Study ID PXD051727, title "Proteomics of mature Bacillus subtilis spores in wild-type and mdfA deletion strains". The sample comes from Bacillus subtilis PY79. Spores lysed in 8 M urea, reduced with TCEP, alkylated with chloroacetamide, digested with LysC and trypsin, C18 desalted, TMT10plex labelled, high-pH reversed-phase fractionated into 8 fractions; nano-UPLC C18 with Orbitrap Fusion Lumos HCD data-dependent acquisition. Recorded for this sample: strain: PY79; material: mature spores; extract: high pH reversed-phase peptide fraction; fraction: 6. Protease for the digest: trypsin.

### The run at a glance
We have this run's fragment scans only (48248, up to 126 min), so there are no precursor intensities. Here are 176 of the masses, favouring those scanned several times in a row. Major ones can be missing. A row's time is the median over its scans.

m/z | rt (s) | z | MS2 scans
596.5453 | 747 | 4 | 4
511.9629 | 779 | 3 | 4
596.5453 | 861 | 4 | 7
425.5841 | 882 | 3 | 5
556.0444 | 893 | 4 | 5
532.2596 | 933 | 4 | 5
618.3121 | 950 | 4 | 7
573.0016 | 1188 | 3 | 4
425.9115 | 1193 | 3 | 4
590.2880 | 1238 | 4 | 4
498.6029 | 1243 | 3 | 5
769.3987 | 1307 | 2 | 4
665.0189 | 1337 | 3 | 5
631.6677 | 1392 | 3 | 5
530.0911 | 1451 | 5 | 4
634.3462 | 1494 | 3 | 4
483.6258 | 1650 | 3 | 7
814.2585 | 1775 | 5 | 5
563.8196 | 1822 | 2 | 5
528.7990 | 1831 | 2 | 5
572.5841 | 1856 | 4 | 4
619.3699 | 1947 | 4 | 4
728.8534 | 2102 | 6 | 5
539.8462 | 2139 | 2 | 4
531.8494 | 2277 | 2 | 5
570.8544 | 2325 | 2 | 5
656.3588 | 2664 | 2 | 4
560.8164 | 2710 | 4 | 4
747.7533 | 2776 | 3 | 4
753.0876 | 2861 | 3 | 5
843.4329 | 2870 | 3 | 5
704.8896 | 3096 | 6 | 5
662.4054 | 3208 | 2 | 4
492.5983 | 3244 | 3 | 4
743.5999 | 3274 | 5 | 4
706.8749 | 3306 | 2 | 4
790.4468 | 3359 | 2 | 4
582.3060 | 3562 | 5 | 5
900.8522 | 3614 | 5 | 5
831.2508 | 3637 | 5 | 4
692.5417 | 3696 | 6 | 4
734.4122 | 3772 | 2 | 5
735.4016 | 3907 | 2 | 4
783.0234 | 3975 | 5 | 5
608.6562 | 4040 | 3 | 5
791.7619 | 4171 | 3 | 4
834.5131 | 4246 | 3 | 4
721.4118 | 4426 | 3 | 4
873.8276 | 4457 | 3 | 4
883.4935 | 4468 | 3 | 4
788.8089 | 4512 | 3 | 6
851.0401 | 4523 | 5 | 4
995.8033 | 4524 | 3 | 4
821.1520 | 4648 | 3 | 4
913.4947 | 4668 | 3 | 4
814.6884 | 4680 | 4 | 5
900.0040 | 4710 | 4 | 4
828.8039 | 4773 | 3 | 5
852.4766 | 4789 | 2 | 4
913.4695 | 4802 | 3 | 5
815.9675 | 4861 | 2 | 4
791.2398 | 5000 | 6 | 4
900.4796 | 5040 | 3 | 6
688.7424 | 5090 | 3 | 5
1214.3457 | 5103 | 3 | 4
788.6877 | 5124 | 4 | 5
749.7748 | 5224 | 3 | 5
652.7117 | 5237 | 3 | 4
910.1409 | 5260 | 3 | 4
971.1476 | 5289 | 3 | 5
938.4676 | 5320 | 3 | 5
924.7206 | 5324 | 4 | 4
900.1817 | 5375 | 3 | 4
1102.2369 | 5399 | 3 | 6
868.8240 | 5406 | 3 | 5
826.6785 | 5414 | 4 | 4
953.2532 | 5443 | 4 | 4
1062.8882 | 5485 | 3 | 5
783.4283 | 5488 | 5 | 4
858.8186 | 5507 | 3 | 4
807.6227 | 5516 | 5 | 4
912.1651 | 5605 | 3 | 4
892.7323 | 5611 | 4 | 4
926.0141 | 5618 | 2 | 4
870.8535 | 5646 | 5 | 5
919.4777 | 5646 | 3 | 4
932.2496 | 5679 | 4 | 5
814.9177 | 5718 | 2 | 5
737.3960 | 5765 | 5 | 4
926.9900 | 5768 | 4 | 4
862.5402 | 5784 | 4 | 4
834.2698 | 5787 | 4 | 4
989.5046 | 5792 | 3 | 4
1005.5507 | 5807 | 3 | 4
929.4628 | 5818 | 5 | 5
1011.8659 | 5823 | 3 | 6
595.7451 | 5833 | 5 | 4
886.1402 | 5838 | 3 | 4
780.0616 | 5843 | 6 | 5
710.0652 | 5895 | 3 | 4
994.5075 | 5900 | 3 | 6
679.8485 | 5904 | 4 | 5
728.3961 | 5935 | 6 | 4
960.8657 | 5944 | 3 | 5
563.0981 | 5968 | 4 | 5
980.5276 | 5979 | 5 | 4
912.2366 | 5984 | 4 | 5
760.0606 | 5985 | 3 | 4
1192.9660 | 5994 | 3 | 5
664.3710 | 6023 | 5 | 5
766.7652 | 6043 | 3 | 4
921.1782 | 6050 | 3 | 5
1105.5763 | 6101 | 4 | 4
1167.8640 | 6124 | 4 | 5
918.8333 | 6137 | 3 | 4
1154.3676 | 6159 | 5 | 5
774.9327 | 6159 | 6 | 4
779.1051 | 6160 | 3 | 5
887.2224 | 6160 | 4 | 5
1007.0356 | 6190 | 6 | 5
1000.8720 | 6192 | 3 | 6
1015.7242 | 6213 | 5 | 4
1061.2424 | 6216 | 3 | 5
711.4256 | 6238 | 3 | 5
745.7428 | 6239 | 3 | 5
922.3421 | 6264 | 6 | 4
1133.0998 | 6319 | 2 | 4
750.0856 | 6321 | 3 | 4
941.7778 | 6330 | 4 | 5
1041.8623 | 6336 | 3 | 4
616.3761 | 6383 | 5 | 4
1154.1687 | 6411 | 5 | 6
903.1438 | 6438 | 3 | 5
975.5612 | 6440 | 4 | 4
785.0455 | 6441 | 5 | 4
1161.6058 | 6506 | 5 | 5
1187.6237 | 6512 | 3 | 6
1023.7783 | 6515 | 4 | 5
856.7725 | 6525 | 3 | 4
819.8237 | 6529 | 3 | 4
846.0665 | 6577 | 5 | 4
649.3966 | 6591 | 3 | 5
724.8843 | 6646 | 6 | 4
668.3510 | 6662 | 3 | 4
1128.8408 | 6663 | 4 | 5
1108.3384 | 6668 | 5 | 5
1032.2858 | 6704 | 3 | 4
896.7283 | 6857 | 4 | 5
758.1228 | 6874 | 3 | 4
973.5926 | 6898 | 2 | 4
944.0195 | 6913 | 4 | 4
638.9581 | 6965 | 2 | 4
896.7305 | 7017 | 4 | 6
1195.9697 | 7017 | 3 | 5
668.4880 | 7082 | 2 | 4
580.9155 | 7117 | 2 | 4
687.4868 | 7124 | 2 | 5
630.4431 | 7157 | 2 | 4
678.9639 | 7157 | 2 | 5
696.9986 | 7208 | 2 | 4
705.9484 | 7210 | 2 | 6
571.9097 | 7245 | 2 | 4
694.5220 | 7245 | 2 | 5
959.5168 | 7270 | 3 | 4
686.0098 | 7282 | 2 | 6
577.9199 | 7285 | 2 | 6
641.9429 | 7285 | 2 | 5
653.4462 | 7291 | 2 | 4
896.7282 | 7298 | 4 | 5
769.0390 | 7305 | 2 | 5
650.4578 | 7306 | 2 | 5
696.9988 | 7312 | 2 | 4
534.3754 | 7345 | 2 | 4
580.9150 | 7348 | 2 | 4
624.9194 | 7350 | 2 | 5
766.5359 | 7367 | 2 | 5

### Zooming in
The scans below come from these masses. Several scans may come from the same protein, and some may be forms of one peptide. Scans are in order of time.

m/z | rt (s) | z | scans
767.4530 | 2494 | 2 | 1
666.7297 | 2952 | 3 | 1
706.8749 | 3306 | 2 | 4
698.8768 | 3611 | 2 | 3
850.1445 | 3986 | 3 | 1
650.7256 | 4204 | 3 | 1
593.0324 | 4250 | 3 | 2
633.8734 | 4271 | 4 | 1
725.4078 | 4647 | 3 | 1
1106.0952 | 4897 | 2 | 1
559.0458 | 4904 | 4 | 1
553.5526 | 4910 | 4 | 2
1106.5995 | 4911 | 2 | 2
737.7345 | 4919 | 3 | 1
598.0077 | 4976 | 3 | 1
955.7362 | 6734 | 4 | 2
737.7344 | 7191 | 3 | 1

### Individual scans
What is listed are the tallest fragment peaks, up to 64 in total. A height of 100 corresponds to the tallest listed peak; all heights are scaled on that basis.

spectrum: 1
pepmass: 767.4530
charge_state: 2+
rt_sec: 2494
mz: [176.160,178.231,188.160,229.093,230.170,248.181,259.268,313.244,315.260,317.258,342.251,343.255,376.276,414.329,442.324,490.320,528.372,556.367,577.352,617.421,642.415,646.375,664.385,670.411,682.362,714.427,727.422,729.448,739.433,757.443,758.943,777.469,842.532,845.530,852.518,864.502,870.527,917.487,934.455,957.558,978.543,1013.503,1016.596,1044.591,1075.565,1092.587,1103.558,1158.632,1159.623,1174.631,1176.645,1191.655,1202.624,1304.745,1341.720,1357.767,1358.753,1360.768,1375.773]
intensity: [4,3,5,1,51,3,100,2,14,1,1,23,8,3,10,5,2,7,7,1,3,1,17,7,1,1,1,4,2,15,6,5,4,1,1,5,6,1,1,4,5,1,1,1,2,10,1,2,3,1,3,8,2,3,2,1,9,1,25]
Ions assigned: 376.276 = y1 | 490.320 = y2 | 577.352 = y3 | 664.385 = y4 | 777.469 = y5 | 864.502 = y6 | 978.543 = y7 | 1092.587 = y8 | 1191.655 = y9 | 343.255 = b1 | 442.324 = b2 | 556.367 = b3 | 670.411 = b4 | 757.443 = b5 | 870.527 = b6 | 957.558 = b7 | 1044.591 = b8 | 1158.632 = b9 | 646.375 = y4-H2O | 1075.565 = y8-NH3 | 1174.631 = y9-NH3 | 739.433 = b5-H2O | 852.518 = b6-H2O | 315.260 = a1 | 414.329 = a2 | 528.372 = a3 | 642.415 = a4 | 729.448 = a5 | 842.532 = a6 | 1016.596 = a8 | 758.943 = precursor-NH3 2+ | 229.093 = internal-NN | 230.170 = whole tag
Leading candidate: (tmt)-LVNNSISSNK(tmt) [confident]

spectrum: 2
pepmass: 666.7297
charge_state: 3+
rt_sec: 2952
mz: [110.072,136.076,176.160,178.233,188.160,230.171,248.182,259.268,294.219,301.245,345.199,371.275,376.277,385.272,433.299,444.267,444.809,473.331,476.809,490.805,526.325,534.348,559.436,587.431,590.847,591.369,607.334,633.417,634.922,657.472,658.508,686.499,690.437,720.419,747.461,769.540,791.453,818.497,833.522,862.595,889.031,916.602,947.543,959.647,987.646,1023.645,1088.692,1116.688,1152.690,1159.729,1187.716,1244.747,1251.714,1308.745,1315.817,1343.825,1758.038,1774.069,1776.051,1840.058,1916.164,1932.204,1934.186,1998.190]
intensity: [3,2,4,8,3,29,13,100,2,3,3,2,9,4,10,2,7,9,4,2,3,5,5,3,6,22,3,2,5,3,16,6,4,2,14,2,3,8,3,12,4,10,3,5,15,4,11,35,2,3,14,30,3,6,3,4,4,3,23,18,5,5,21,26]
Ions assigned: 376.277 = y1 | 433.299 = y2 | 534.348 = y3 | 591.369 = y4 | 690.437 = y5 | 747.461 = y6 | 818.497 = y7 | 947.543 = y8 | 587.431 = b1 | 294.219 = b1 2+ | 686.499 = b2 | 490.805 = b4 2+ | 526.325 = b5 2+ | 590.847 = b6 2+ | 1251.714 = b7 | 1308.745 = b8 | 769.540 = b3-CH4SO | 916.602 = b4-CH4SO | 987.646 = b5-CH4SO | 1116.688 = b6-CH4SO | 1244.747 = b8-CH4SO | 559.436 = a1 | 658.508 = a2 | 230.171 = whole tag
Leading candidate: (tmt)-K(tmt)VM(ox)FAEAGVGTGK(tmt) [confident]

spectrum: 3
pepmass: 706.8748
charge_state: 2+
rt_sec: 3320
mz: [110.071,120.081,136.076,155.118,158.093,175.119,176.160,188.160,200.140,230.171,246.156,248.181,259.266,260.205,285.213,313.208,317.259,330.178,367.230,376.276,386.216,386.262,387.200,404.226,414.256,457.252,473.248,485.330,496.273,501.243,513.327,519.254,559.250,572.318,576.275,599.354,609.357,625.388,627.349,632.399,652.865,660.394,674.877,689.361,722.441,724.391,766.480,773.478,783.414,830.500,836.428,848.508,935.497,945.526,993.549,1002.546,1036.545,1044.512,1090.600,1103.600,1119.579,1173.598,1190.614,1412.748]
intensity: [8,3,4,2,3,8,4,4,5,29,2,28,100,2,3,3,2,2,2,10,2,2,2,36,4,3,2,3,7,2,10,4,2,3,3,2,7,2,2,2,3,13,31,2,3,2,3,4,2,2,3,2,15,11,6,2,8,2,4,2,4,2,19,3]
Ions assigned: 175.119 = y1 | 246.156 = y2 | 404.226 = y4 | 519.254 = y5 | 576.275 = y6 | 689.361 = y7 | 836.428 = y8 | 935.497 = y9 | 1036.545 = y10 | 724.391 = b4 | 158.093 = y1-NH3 | 330.178 = y3-NH3 | 386.216 = y4-H2O | 387.200 = y4-NH3 | 501.243 = y5-H2O | 559.250 = y6-NH3 | 414.256 = b2-CH4SO | 513.327 = b3-CH4SO | 660.394 = b4-CH4SO | 773.478 = b5-CH4SO | 830.500 = b6-CH4SO | 945.526 = b7-CH4SO | 1002.546 = b8-CH4SO | 1103.600 = b9-CH4SO | 674.877 = precursor-CH4SO 2+ | 1412.748 = precursor | 120.081 = imm. F | 230.171 = whole tag
Leading candidate: (tmt)-M(ox)TVFIGN(deam)GTAR [confident]

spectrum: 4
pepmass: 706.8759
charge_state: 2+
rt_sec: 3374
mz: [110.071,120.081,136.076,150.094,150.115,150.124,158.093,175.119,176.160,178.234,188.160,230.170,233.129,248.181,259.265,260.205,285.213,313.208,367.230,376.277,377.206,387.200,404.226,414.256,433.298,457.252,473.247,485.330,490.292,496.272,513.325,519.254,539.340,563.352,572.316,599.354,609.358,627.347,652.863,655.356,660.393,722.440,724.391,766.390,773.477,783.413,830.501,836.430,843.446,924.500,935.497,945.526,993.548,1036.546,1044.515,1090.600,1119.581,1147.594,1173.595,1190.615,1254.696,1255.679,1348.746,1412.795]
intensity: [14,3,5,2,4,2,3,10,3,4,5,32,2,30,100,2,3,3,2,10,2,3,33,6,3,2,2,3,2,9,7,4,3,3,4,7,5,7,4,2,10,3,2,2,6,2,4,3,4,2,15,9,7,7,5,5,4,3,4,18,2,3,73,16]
The same precursor as scan 3. The peaks in common include that scan's b4, y1, y4, y5, y8, y9 and y10.
Ions assigned: 175.119 = y1 | 404.226 = y4 | 519.254 = y5 | 836.430 = y8 | 935.497 = y9 | 1036.546 = y10 | 377.206 = b1 | 724.391 = b4 | 158.093 = y1-NH3 | 387.200 = y4-NH3 | 414.256 = b2-CH4SO | 513.325 = b3-CH4SO | 660.393 = b4-CH4SO | 773.477 = b5-CH4SO | 830.501 = b6-CH4SO | 945.526 = b7-CH4SO | 120.081 = imm. F | 230.170 = whole tag
Leading candidate: (tmt)-M(ox)TVFIGN(deam)GTAR [confident]

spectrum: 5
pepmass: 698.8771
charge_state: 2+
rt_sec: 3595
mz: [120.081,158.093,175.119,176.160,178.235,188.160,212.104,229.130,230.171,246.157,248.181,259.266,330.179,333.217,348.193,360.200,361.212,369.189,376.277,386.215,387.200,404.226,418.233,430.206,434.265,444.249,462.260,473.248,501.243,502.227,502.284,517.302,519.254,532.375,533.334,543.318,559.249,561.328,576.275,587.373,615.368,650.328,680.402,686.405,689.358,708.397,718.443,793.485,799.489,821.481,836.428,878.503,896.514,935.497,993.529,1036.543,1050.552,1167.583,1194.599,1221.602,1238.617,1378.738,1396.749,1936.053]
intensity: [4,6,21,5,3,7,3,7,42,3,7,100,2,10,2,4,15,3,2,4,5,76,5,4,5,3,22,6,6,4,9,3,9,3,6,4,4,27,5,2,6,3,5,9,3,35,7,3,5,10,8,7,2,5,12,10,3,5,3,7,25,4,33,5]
Relative to scan 3, the neutral mass is about 16.00 Da lighter. Recurring here: that scan's y2, y4, y5, y6, y7, y8, y9 and y10. Shifted by that mass: that scan's b4 to 708.397.
Ions assigned: 175.119 = y1 | 246.157 = y2 | 404.226 = y4 | 519.254 = y5 | 576.275 = y6 | 689.358 = y7 | 836.428 = y8 | 935.497 = y9 | 1036.543 = y10 | 361.212 = b1 | 462.260 = b2 | 561.328 = b3 | 708.397 = b4 | 821.481 = b5 | 878.503 = b6 | 993.529 = b7 | 1050.552 = b8 | 158.093 = y1-NH3 | 229.130 = y2-NH3 | 330.179 = y3-NH3 | 386.215 = y4-H2O | 387.200 = y4-NH3 | 501.243 = y5-H2O | 502.227 = y5-NH3 | 559.249 = y6-NH3 | 444.249 = b2-H2O | 543.318 = b3-H2O | 333.217 = a1 | 434.265 = a2 | 533.334 = a3 | 680.402 = a4 | 793.485 = a5 | 1396.749 = precursor | 348.193 = internal-TVF | 120.081 = imm. F | 230.171 = whole tag
Leading candidate: (tmt)-MTVFIGN(deam)GTAR [confident]

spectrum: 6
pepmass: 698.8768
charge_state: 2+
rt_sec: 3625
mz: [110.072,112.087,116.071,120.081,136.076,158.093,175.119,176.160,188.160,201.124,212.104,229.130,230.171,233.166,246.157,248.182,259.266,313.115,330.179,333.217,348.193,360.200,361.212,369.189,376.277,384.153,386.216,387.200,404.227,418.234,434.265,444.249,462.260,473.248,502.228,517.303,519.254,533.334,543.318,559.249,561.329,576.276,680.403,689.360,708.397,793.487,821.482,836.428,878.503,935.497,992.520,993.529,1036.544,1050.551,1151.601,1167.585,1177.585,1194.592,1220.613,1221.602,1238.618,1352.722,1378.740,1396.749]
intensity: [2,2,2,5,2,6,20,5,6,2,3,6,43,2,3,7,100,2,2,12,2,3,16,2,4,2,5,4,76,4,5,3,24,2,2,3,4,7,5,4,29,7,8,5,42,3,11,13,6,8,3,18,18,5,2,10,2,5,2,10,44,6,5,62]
Same precursor as scan 5. Shared peaks include that scan's y2, y4, y5, y6, y7, y8, y9 and y10.
Ions assigned: 175.119 = y1 | 246.157 = y2 | 404.227 = y4 | 519.254 = y5 | 576.276 = y6 | 689.360 = y7 | 836.428 = y8 | 935.497 = y9 | 1036.544 = y10 | 361.212 = b1 | 462.260 = b2 | 561.329 = b3 | 708.397 = b4 | 821.482 = b5 | 878.503 = b6 | 993.529 = b7 | 1050.551 = b8 | 1151.601 = b9 | 158.093 = y1-NH3 | 229.130 = y2-NH3 | 330.179 = y3-NH3 | 386.216 = y4-H2O | 387.200 = y4-NH3 | 502.228 = y5-NH3 | 559.249 = y6-NH3 | 444.249 = b2-H2O | 543.318 = b3-H2O | 333.217 = a1 | 434.265 = a2 | 533.334 = a3 | 680.403 = a4 | 793.487 = a5 | 1396.749 = precursor | 201.124 = internal-TV | 348.193 = internal-TVF | 112.087 = imm. R-NH3 | 120.081 = imm. F | 230.171 = whole tag
Leading candidate: (tmt)-MTVFIGN(deam)GTAR [confident]

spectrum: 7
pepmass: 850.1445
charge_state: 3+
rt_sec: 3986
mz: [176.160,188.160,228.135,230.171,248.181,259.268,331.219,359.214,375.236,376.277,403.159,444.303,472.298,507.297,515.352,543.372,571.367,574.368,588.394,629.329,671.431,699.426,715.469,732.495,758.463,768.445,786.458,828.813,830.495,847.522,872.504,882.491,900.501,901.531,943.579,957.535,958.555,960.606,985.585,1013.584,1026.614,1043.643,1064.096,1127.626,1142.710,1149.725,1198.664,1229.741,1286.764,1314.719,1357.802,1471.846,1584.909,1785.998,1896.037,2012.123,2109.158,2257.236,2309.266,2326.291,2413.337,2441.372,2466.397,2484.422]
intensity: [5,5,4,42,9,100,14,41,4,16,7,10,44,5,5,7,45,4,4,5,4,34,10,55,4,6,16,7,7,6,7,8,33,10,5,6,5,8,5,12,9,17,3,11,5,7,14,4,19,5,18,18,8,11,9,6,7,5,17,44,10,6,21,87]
Ions assigned: 376.277 = y1 | 732.495 = y4 | 847.522 = y5 | 960.606 = y6 | 359.214 = b1 | 472.298 = b2 | 571.367 = b3 | 699.426 = b4 | 786.458 = b5 | 900.501 = b6 | 1013.584 = b7 | 1127.626 = b8 | 1198.664 = b9 | 515.352 = y2-NH3 | 715.469 = y4-NH3 | 830.495 = y5-NH3 | 943.579 = y6-NH3 | 1043.643 = y7-CH4SO | 1142.710 = y8-CH4SO | 1229.741 = y9-CH4SO | 1286.764 = y10-CH4SO | 1357.802 = y11-CH4SO | 1471.846 = y12-CH4SO | 1785.998 = y15-CH4SO | 768.445 = b5-H2O | 882.491 = b6-H2O | 2109.158 = b18-CH4SO | 331.219 = a1 | 444.303 = a2 | 543.372 = a3 | 671.431 = a4 | 758.463 = a5 | 872.504 = a6 | 985.585 = a7 | 828.813 = precursor-CH4SO 3+ | 228.135 = internal-VQ | 230.171 = whole tag
Leading candidate: (tmt)-ELVQSNLNAGSVM(ox)LDSLRK(tmt) [confident]

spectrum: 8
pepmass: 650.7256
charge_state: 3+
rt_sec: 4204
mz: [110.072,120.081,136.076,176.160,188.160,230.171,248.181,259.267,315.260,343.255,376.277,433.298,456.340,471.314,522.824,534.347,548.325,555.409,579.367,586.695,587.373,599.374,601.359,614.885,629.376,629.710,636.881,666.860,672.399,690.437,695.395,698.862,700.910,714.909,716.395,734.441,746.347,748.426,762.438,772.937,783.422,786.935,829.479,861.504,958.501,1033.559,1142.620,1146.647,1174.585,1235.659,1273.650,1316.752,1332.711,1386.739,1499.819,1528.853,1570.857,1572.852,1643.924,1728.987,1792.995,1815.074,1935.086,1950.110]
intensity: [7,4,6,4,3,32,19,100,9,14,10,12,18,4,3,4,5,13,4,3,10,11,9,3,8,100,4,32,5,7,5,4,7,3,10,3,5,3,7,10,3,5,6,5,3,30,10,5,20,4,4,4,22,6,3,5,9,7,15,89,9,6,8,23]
Ions assigned: none
Leading candidate: unknown

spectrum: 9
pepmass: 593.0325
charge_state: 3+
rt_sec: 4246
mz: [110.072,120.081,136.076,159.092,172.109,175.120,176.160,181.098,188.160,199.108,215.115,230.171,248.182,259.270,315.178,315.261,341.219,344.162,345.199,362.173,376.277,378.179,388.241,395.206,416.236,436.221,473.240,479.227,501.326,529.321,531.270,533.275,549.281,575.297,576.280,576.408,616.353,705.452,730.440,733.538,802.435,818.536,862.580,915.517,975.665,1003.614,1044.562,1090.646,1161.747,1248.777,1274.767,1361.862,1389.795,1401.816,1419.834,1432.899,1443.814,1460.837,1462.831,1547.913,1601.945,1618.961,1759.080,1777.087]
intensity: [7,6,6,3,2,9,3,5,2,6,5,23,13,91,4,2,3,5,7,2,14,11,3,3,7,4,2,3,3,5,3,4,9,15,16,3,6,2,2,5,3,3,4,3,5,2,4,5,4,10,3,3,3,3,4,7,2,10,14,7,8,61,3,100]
Ions assigned: 376.277 = y1 | 733.538 = y2 | 862.580 = y3 | 975.665 = y4 | 1161.747 = y5 | 1248.777 = y6 | 1361.862 = y7 | 1432.899 = y8 | 345.199 = b1 | 416.236 = b2 | 529.321 = b3 | 616.353 = b4 | 802.435 = b5 | 915.517 = b6 | 1044.562 = b7 | 1401.816 = b8 | 388.241 = a2 | 501.326 = a3 | 1777.087 = precursor | 159.092 = imm. W | 230.171 = whole tag
Leading candidate: (tmt)-DAISWLEK(tmt)K(tmt) [confident]

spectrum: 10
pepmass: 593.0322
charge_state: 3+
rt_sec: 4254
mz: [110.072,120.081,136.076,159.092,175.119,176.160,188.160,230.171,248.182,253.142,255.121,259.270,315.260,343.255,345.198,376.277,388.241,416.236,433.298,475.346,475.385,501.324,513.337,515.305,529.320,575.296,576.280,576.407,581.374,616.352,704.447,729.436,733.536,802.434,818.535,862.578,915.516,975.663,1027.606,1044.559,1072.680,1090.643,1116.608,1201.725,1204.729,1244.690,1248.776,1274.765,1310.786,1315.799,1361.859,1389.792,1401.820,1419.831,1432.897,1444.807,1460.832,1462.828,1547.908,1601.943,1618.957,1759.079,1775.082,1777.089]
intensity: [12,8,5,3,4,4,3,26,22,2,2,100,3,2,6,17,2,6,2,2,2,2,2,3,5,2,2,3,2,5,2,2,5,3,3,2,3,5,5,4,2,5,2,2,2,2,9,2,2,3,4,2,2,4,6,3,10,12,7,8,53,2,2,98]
The same precursor as scan 9 and at about the same time. Shared peaks include scan 9's b8, y1, y2, y3, y4, y6, y7 and y8.
Ions assigned: 376.277 = y1 | 733.536 = y2 | 862.578 = y3 | 975.663 = y4 | 581.374 = y5 2+ | 1248.776 = y6 | 1361.859 = y7 | 1432.897 = y8 | 345.198 = b1 | 416.236 = b2 | 529.320 = b3 | 616.352 = b4 | 802.434 = b5 | 915.516 = b6 | 1044.559 = b7 | 1401.820 = b8 | 388.241 = a2 | 501.324 = a3 | 1777.089 = precursor | 159.092 = imm. W | 230.171 = whole tag
Leading candidate: (tmt)-DAISWLEK(tmt)K(tmt) [confident]

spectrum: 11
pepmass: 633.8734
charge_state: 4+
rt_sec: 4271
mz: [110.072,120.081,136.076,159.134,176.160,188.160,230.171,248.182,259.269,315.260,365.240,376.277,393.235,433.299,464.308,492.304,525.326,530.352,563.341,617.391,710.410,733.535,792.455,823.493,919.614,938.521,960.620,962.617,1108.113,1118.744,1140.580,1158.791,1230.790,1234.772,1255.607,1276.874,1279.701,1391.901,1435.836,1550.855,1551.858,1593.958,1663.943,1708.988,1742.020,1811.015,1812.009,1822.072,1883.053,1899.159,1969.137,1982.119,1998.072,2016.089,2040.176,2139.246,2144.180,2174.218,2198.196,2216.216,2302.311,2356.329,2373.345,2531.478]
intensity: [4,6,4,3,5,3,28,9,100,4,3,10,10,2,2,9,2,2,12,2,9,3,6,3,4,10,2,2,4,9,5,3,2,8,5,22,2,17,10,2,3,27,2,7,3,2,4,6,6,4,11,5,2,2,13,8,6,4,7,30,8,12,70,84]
Ions assigned: 376.277 = y1 | 733.535 = y2 | 919.614 = y3 | 1276.874 = y4 | 1391.901 = y5 | 1593.958 = y7 | 1708.988 = y8 | 1822.072 = y9 | 1969.137 = y10 | 2040.176 = y11 | 2139.246 = y12 | 393.235 = b1 | 492.304 = b2 | 563.341 = b3 | 710.410 = b4 | 823.493 = b5 | 938.521 = b6 | 1140.580 = b8 | 1255.607 = b9 | 365.240 = a1 | 464.308 = a2 | 2531.478 = precursor | 120.081 = imm. F | 136.076 = imm. Y | 230.171 = whole tag
Leading candidate: (tmt)-YVAFLDSDDK(tmt)WK(tmt)K(tmt) isolated at M+1 [confident]

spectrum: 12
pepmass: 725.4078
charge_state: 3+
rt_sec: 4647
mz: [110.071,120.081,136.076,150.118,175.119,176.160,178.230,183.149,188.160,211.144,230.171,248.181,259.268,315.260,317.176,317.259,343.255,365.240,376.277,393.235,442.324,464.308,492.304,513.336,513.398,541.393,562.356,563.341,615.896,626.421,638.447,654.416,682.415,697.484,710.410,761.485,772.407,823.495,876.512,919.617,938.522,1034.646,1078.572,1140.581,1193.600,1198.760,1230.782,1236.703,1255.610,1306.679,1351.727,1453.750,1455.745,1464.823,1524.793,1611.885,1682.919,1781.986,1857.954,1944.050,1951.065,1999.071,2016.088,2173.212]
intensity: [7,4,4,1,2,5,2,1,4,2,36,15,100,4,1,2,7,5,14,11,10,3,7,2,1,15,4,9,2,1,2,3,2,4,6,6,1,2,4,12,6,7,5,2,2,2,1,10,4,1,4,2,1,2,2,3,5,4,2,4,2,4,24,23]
Ions assigned: 376.277 = y1 | 562.356 = y2 | 919.617 = y3 | 1034.646 = y4 | 1236.703 = y6 | 1351.727 = y7 | 1464.823 = y8 | 1611.885 = y9 | 1682.919 = y10 | 1781.986 = y11 | 393.235 = b1 | 492.304 = b2 | 563.341 = b3 | 710.410 = b4 | 823.495 = b5 | 938.522 = b6 | 1140.581 = b8 | 1255.610 = b9 | 365.240 = a1 | 464.308 = a2 | 682.415 = a4 | 120.081 = imm. F | 136.076 = imm. Y | 230.171 = whole tag
Leading candidate: (tmt)-YVAFLDSDDK(tmt)WK(tmt) [confident]

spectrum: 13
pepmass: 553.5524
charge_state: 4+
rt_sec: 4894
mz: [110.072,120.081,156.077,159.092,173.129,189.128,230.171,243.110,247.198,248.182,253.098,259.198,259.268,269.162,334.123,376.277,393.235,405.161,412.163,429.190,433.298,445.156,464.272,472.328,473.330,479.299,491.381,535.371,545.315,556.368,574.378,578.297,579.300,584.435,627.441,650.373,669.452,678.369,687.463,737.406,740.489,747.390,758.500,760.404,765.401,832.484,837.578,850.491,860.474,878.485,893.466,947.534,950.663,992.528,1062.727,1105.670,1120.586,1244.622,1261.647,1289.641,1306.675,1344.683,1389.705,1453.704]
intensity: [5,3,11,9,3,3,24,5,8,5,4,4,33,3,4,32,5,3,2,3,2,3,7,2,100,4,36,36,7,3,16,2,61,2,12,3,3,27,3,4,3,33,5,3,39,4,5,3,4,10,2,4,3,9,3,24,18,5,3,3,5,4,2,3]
Ions assigned: 376.277 = y1 | 473.330 = y2 | 574.378 = y3 | 687.463 = y4 | 758.500 = y5 | 393.235 = b1 | 464.272 = b2 | 579.300 = b3 | 678.369 = b4 | 765.401 = b5 | 878.485 = b6 | 992.528 = b7 | 1120.586 = b8 | 1306.675 = b9 | 1453.704 = b10 | 556.368 = y3-H2O | 669.452 = y4-H2O | 740.489 = y5-H2O | 747.390 = b5-H2O | 860.474 = b6-H2O | 1289.641 = b9-NH3 | 1389.705 = b10-CH4SO | 650.373 = a4 | 737.406 = a5 | 850.491 = a6 | 243.110 = internal-NQ | 334.123 = internal-WM(ox) | 405.161 = internal-WM(ox)A | 429.190 = internal-NQW | 159.092 = imm. W | 230.171 = whole tag
Leading candidate: (tmt)-YADVSLNQWM(ox)ALTPK(tmt) [confident]

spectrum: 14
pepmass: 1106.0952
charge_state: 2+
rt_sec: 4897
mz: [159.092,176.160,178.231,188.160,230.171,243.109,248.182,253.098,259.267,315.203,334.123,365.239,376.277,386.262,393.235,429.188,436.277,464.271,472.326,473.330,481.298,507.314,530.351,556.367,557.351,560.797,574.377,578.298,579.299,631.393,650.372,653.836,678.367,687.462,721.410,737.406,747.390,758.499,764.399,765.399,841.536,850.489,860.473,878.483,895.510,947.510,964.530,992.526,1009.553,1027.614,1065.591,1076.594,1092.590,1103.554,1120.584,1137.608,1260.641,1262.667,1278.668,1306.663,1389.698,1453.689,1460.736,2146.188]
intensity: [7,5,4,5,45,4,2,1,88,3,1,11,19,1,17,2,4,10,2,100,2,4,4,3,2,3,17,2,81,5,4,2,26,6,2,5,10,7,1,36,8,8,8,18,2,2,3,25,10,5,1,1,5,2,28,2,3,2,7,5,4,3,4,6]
Same neutral mass as scan 13, in a different charge state and at about the same time. Recurring here: that scan's b8, b9, b10, y1, y2, y3, y4 and y5.
Ions assigned: 376.277 = y1 | 473.330 = y2 | 574.377 = y3 | 687.462 = y4 | 758.499 = y5 | 393.235 = b1 | 464.271 = b2 | 579.299 = b3 | 678.367 = b4 | 765.399 = b5 | 878.483 = b6 | 992.526 = b7 | 1120.584 = b8 | 1306.663 = b9 | 1453.689 = b10 | 556.367 = y3-H2O | 557.351 = y3-NH3 | 841.536 = y6-CH4SO | 1027.614 = y7-CH4SO | 747.390 = b5-H2O | 860.473 = b6-H2O | 1103.554 = b8-NH3 | 1389.698 = b10-CH4SO | 1460.736 = b11-CH4SO | 365.239 = a1 | 436.277 = a2 | 650.372 = a4 | 737.406 = a5 | 850.489 = a6 | 964.530 = a7 | 1092.590 = a8 | 1278.668 = a9 | 243.109 = internal-NQ | 334.123 = internal-WM(ox) | 429.188 = internal-NQW | 159.092 = imm. W | 230.171 = whole tag
Leading candidate: (tmt)-YADVSLNQWM(ox)ALTPK(tmt) [confident]

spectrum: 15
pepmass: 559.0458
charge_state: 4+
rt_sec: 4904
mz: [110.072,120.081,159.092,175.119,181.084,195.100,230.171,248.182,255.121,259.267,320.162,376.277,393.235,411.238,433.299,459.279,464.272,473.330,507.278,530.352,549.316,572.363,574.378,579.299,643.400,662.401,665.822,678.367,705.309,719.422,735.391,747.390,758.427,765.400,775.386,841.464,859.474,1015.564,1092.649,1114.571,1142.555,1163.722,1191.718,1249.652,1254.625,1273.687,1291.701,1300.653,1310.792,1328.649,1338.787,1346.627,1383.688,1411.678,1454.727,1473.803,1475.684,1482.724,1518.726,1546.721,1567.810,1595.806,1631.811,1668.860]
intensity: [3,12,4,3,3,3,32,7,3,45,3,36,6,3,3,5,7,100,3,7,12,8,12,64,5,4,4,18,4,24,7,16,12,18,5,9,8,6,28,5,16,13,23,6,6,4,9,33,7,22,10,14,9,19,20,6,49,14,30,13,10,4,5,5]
Ions assigned: none
Leading candidate: no confident match

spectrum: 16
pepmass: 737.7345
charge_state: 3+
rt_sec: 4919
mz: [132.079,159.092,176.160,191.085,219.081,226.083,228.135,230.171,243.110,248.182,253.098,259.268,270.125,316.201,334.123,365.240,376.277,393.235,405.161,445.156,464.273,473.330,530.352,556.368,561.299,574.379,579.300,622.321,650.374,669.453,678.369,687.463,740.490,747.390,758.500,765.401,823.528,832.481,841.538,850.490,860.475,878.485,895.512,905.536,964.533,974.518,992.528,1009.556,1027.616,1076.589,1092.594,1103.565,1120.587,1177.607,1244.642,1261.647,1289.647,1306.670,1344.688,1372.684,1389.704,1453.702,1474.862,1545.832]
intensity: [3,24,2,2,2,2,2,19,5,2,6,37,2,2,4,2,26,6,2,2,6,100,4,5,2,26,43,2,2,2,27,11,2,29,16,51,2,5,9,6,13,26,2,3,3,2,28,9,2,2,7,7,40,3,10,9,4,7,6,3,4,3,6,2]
Same neutral mass as scan 13, in a different charge state and at about the same time. The peaks in common include that scan's b8, b9, b10, y1, y2, y3, y4 and y5.
Ions assigned: 376.277 = y1 | 473.330 = y2 | 574.379 = y3 | 687.463 = y4 | 758.500 = y5 | 905.536 = y6 | 393.235 = b1 | 464.273 = b2 | 579.300 = b3 | 678.369 = b4 | 765.401 = b5 | 878.485 = b6 | 992.528 = b7 | 1120.587 = b8 | 1306.670 = b9 | 1453.702 = b10 | 556.368 = y3-H2O | 669.453 = y4-H2O | 740.490 = y5-H2O | 841.538 = y6-CH4SO | 1027.616 = y7-CH4SO | 747.390 = b5-H2O | 860.475 = b6-H2O | 974.518 = b7-H2O | 1103.565 = b8-NH3 | 1289.647 = b9-NH3 | 1389.704 = b10-CH4SO | 365.240 = a1 | 650.374 = a4 | 850.490 = a6 | 964.533 = a7 | 1092.594 = a8 | 191.085 = internal-M(ox)A-CO | 219.081 = internal-M(ox)A | 228.135 = internal-LN | 243.110 = internal-NQ | 334.123 = internal-WM(ox) | 405.161 = internal-WM(ox)A | 159.092 = imm. W | 230.171 = whole tag
Leading candidate: (tmt)-YADVSLNQWM(ox)ALTPK(tmt) [confident]

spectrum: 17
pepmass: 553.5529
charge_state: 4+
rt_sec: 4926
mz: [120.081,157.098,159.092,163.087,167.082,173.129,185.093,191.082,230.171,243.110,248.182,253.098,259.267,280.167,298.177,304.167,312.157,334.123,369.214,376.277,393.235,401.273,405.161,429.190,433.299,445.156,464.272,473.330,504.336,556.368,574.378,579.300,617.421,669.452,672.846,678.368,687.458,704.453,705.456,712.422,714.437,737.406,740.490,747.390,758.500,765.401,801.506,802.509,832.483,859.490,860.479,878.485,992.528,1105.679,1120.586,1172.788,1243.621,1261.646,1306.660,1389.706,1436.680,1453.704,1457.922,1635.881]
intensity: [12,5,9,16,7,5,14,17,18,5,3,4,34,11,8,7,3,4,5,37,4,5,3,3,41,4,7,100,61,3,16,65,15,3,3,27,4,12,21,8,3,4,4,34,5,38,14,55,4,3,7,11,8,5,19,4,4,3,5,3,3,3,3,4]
Same neutral mass as scan 16, at another charge and at about the same time. Shared peaks include that scan's b8, b9, b10, y1, y2, y3, y4 and y5.
Ions assigned: 376.277 = y1 | 473.330 = y2 | 574.378 = y3 | 687.458 = y4 | 758.500 = y5 | 393.235 = b1 | 464.272 = b2 | 579.300 = b3 | 678.368 = b4 | 765.401 = b5 | 878.485 = b6 | 992.528 = b7 | 1120.586 = b8 | 1306.660 = b9 | 1453.704 = b10 | 556.368 = y3-H2O | 669.452 = y4-H2O | 740.490 = y5-H2O | 747.390 = b5-H2O | 860.479 = b6-H2O | 1389.706 = b10-CH4SO | 1436.680 = b10-NH3 | 737.406 = a5 | 243.110 = internal-NQ | 334.123 = internal-WM(ox) | 405.161 = internal-WM(ox)A | 429.190 = internal-NQW | 159.092 = imm. W | 230.171 = whole tag
Leading candidate: (tmt)-YADVSLNQWM(ox)ALTPK(tmt) [confident]

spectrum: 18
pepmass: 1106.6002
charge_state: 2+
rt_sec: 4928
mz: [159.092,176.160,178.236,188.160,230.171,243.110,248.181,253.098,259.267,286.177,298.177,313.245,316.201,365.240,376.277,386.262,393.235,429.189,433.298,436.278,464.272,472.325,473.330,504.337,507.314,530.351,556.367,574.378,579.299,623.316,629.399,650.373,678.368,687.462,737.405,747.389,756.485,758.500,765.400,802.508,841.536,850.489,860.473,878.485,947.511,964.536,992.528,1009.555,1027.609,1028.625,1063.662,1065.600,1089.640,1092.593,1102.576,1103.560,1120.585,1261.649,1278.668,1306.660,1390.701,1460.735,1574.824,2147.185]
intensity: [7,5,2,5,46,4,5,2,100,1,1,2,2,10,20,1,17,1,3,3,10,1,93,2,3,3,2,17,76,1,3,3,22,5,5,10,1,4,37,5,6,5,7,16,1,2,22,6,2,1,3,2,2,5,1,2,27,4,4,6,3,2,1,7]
Ions assigned: 376.277 = y1 | 473.330 = y2 | 574.378 = y3 | 687.462 = y4 | 758.500 = y5 | 393.235 = b1 | 464.272 = b2 | 579.299 = b3 | 678.368 = b4 | 765.400 = b5 | 878.485 = b6 | 992.528 = b7 | 1120.585 = b8 | 1306.660 = b9 | 556.367 = y3-H2O | 841.536 = y6-CH4SO | 747.389 = b5-H2O | 860.473 = b6-H2O | 1102.576 = b8-H2O | 1103.560 = b8-NH3 | 1460.735 = b11-CH4SO | 365.240 = a1 | 436.278 = a2 | 650.373 = a4 | 737.405 = a5 | 850.489 = a6 | 964.536 = a7 | 1092.593 = a8 | 1278.668 = a9 | 243.110 = internal-NQ | 286.177 = internal-ALT | 429.189 = internal-NQW | 159.092 = imm. W | 230.171 = whole tag
Leading candidate: (tmt)-YADVSLNQWM(ox)ALTPK(tmt) isolated at M+1 [confident]

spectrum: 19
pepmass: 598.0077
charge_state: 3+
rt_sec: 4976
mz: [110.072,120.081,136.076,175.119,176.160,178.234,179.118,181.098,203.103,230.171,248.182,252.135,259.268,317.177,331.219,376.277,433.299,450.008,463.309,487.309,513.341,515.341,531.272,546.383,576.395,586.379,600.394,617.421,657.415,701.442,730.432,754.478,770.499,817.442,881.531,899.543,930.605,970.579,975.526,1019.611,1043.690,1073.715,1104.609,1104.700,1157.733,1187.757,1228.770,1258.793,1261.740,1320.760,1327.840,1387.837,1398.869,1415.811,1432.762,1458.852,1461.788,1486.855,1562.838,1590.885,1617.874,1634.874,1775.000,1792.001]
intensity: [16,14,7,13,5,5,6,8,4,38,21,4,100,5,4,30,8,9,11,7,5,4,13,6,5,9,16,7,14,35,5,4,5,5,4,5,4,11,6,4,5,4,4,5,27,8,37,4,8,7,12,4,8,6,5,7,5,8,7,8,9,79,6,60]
Ions assigned: 175.119 = y1 | 531.272 = y5 | 1461.788 = y14 | 331.219 = b1 | 515.341 = b3 | 586.379 = b4 | 657.415 = b5 | 770.499 = b6 | 1261.740 = b10 | 1415.811 = b12 | 1486.855 = b13 | 1458.852 = a13 | 1792.001 = precursor | 230.171 = whole tag
Leading candidate: (tmt)-TIAAALVQIEPGAMR, carrying a sodium ion in place of a proton (+21.982 Da) at an undetermined site [possible]

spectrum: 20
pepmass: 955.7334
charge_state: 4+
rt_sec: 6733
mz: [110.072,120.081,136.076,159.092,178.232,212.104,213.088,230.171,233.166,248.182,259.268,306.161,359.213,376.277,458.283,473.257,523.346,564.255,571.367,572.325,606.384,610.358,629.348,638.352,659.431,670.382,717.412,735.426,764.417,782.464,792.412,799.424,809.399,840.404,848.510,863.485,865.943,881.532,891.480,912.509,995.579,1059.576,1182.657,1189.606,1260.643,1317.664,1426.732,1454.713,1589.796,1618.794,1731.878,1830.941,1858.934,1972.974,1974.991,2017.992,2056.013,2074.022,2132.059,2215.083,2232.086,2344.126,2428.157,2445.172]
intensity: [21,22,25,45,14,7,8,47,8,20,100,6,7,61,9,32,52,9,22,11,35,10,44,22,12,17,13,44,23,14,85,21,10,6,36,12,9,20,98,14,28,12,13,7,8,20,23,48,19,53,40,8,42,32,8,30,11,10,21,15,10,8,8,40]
Ions assigned: 376.277 = y1 | 523.346 = y2 | 670.382 = y3 | 799.424 = y4 | 912.509 = y5 | 1059.576 = y6 | 473.257 = b3 | 572.325 = b4 | 629.348 = b5 | 792.412 = b6 | 891.480 = b7 | 1189.606 = b10 | 1260.643 = b11 | 1317.664 = b12 | 809.399 = b14 2+ | 865.943 = b15 2+ | 1858.934 = b16 | 1972.974 = b17 | 2074.022 = b18 | 2232.086 = b20 | 606.384 = y3-CH4SO | 735.426 = y4-CH4SO | 848.510 = y5-CH4SO | 995.579 = y6-CH4SO | 2056.013 = b18-H2O | 2215.083 = b20-NH3 | 2344.126 = b21-NH3 | 2445.172 = b22-NH3 | 764.417 = a6 | 863.485 = a7 | 1830.941 = a16 | 564.255 = internal-PSNAGH | 110.072 = imm. H | 120.081 = imm. F | 136.076 = imm. Y | 159.092 = imm. W | 230.171 = whole tag
Leading candidate: (tmt)-AGDVGYVPSNAGHYIQNTGTETLWFLEM(ox)FK(tmt) [confident]

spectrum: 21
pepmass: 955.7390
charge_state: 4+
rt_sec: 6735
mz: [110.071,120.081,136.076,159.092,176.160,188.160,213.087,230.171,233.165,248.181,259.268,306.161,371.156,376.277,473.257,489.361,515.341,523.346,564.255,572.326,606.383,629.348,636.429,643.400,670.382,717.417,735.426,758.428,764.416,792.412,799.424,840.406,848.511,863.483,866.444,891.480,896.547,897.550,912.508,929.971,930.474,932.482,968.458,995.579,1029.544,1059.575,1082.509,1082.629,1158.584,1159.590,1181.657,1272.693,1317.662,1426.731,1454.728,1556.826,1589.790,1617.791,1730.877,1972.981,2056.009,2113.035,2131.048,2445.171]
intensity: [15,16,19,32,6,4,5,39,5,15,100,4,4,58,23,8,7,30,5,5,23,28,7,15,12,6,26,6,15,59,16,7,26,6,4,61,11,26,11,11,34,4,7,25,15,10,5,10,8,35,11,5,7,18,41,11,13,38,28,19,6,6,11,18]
The same precursor as scan 20 and at about the same time. Recurring here: scan 20's b12, b17, y1, y2, y3, y4, y5 and y6.
Ions assigned: 376.277 = y1 | 523.346 = y2 | 670.382 = y3 | 799.424 = y4 | 912.508 = y5 | 1059.575 = y6 | 473.257 = b3 | 572.326 = b4 | 629.348 = b5 | 792.412 = b6 | 891.480 = b7 | 1317.662 = b12 | 1454.728 = b13 | 1617.791 = b14 | 1730.877 = b15 | 929.971 = b16 2+ | 1972.981 = b17 | 2131.048 = b19 | 606.383 = y3-CH4SO | 735.426 = y4-CH4SO | 848.511 = y5-CH4SO | 995.579 = y6-CH4SO | 1181.657 = y7-CH4SO | 2056.009 = b18-H2O | 2113.035 = b19-H2O | 2445.171 = b22-NH3 | 764.416 = a6 | 863.483 = a7 | 1426.731 = a13 | 1589.790 = a14 | 564.255 = internal-PSNAGH | 110.071 = imm. H | 120.081 = imm. F | 136.076 = imm. Y | 159.092 = imm. W | 230.171 = whole tag
Leading candidate: (tmt)-AGDVGYVPSNAGHYIQNTGTETLWFLEM(ox)FK(tmt) [probable]

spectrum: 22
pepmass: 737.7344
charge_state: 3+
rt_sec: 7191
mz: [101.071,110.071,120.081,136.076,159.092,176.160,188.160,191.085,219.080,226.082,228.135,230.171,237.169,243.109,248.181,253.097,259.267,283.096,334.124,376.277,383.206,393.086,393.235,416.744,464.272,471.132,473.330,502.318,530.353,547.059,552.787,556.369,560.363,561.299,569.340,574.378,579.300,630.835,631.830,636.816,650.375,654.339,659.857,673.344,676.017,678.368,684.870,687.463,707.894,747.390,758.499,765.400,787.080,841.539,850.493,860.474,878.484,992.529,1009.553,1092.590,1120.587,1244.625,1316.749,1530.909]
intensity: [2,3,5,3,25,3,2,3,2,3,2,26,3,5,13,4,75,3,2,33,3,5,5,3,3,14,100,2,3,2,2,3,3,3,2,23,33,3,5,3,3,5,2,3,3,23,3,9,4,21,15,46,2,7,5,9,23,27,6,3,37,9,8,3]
The same precursor as scan 16, but 38 min later. Recurring here: that scan's b6, b7, b8, y1, y2, y3, y4 and y5.
Ions assigned: 376.277 = y1 | 473.330 = y2 | 237.169 = y2 2+ | 574.378 = y3 | 687.463 = y4 | 758.499 = y5 | 393.235 = b1 | 464.272 = b2 | 579.300 = b3 | 678.368 = b4 | 765.400 = b5 | 878.484 = b6 | 992.529 = b7 | 1120.587 = b8 | 556.369 = y3-H2O | 841.539 = y6-CH4SO | 747.390 = b5-H2O | 860.474 = b6-H2O | 650.375 = a4 | 850.493 = a6 | 1092.590 = a8 | 191.085 = internal-M(ox)A-CO | 219.080 = internal-M(ox)A | 228.135 = internal-LN | 243.109 = internal-NQ | 334.124 = internal-WM(ox) | 101.071 = imm. Q | 136.076 = imm. Y | 159.092 = imm. W | 230.171 = whole tag
Leading candidate: (tmt)-YADVSLNQWM(ox)ALTPK(tmt) [confident]

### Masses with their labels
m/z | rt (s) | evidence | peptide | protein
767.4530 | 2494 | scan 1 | (tmt)-LVNNSISSNK(tmt) | tuaG
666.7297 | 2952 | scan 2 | (tmt)-K(tmt)VM(ox)FAEAGVGTGK(tmt) | ypvA
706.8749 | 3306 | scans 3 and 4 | (tmt)-M(ox)TVFIGN(deam)GTAR | oxdD
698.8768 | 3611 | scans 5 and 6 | (tmt)-MTVFIGN(deam)GTAR | oxdD
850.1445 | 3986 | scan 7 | (tmt)-ELVQSNLNAGSVM(ox)LDSLRK(tmt) | oxdD
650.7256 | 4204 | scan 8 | no label | -
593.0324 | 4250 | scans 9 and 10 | (tmt)-DAISWLEK(tmt)K(tmt) | ypvA
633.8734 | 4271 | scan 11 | (tmt)-YVAFLDSDDK(tmt)WK(tmt)K(tmt) isolated at M+1 | tuaG
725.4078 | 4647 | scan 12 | (tmt)-YVAFLDSDDK(tmt)WK(tmt) | tuaG
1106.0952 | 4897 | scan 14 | (tmt)-YADVSLNQWM(ox)ALTPK(tmt) | oxdD
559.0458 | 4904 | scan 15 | no label | -
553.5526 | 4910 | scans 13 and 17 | (tmt)-YADVSLNQWM(ox)ALTPK(tmt) | oxdD
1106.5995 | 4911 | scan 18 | (tmt)-YADVSLNQWM(ox)ALTPK(tmt) isolated at M+1 | oxdD
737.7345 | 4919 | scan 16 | (tmt)-YADVSLNQWM(ox)ALTPK(tmt) | oxdD
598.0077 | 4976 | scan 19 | (tmt)-TIAAALVQIEPGAMR plus a sodium ion in place of a proton (+21.982 Da), site not determined (only a guess) | oxdD, if the peptide is right
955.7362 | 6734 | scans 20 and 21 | (tmt)-AGDVGYVPSNAGHYIQNTGTETLWFLEM(ox)FK(tmt) | oxdD
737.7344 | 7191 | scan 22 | (tmt)-YADVSLNQWM(ox)ALTPK(tmt) | oxdD

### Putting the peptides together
- Scans 1, 11 and 12: 3 peptides of Putative teichuronic acid biosynthesis glycosyltransferase TuaG (tuaG, O32268). These scans cover residues 89-101 and 205-214 of its 252 residues.
- Scans 2, 9 and 10: 2 peptides of Probable ATP-dependent helicase YpvA (ypvA, P50831). These scans cover residues 58-70 and 386-394 of its 641 residues.
- Scans 3, 4, 5, 6, 7, 13, 14, 16, 17, 18, 20, 21 and 22: 4 peptides of Oxalate decarboxylase OxdD (oxdD, O34767). These scans cover residues 299-309, 315-344 and 348-381 of its 392 residues. Scan 19 may belong here too.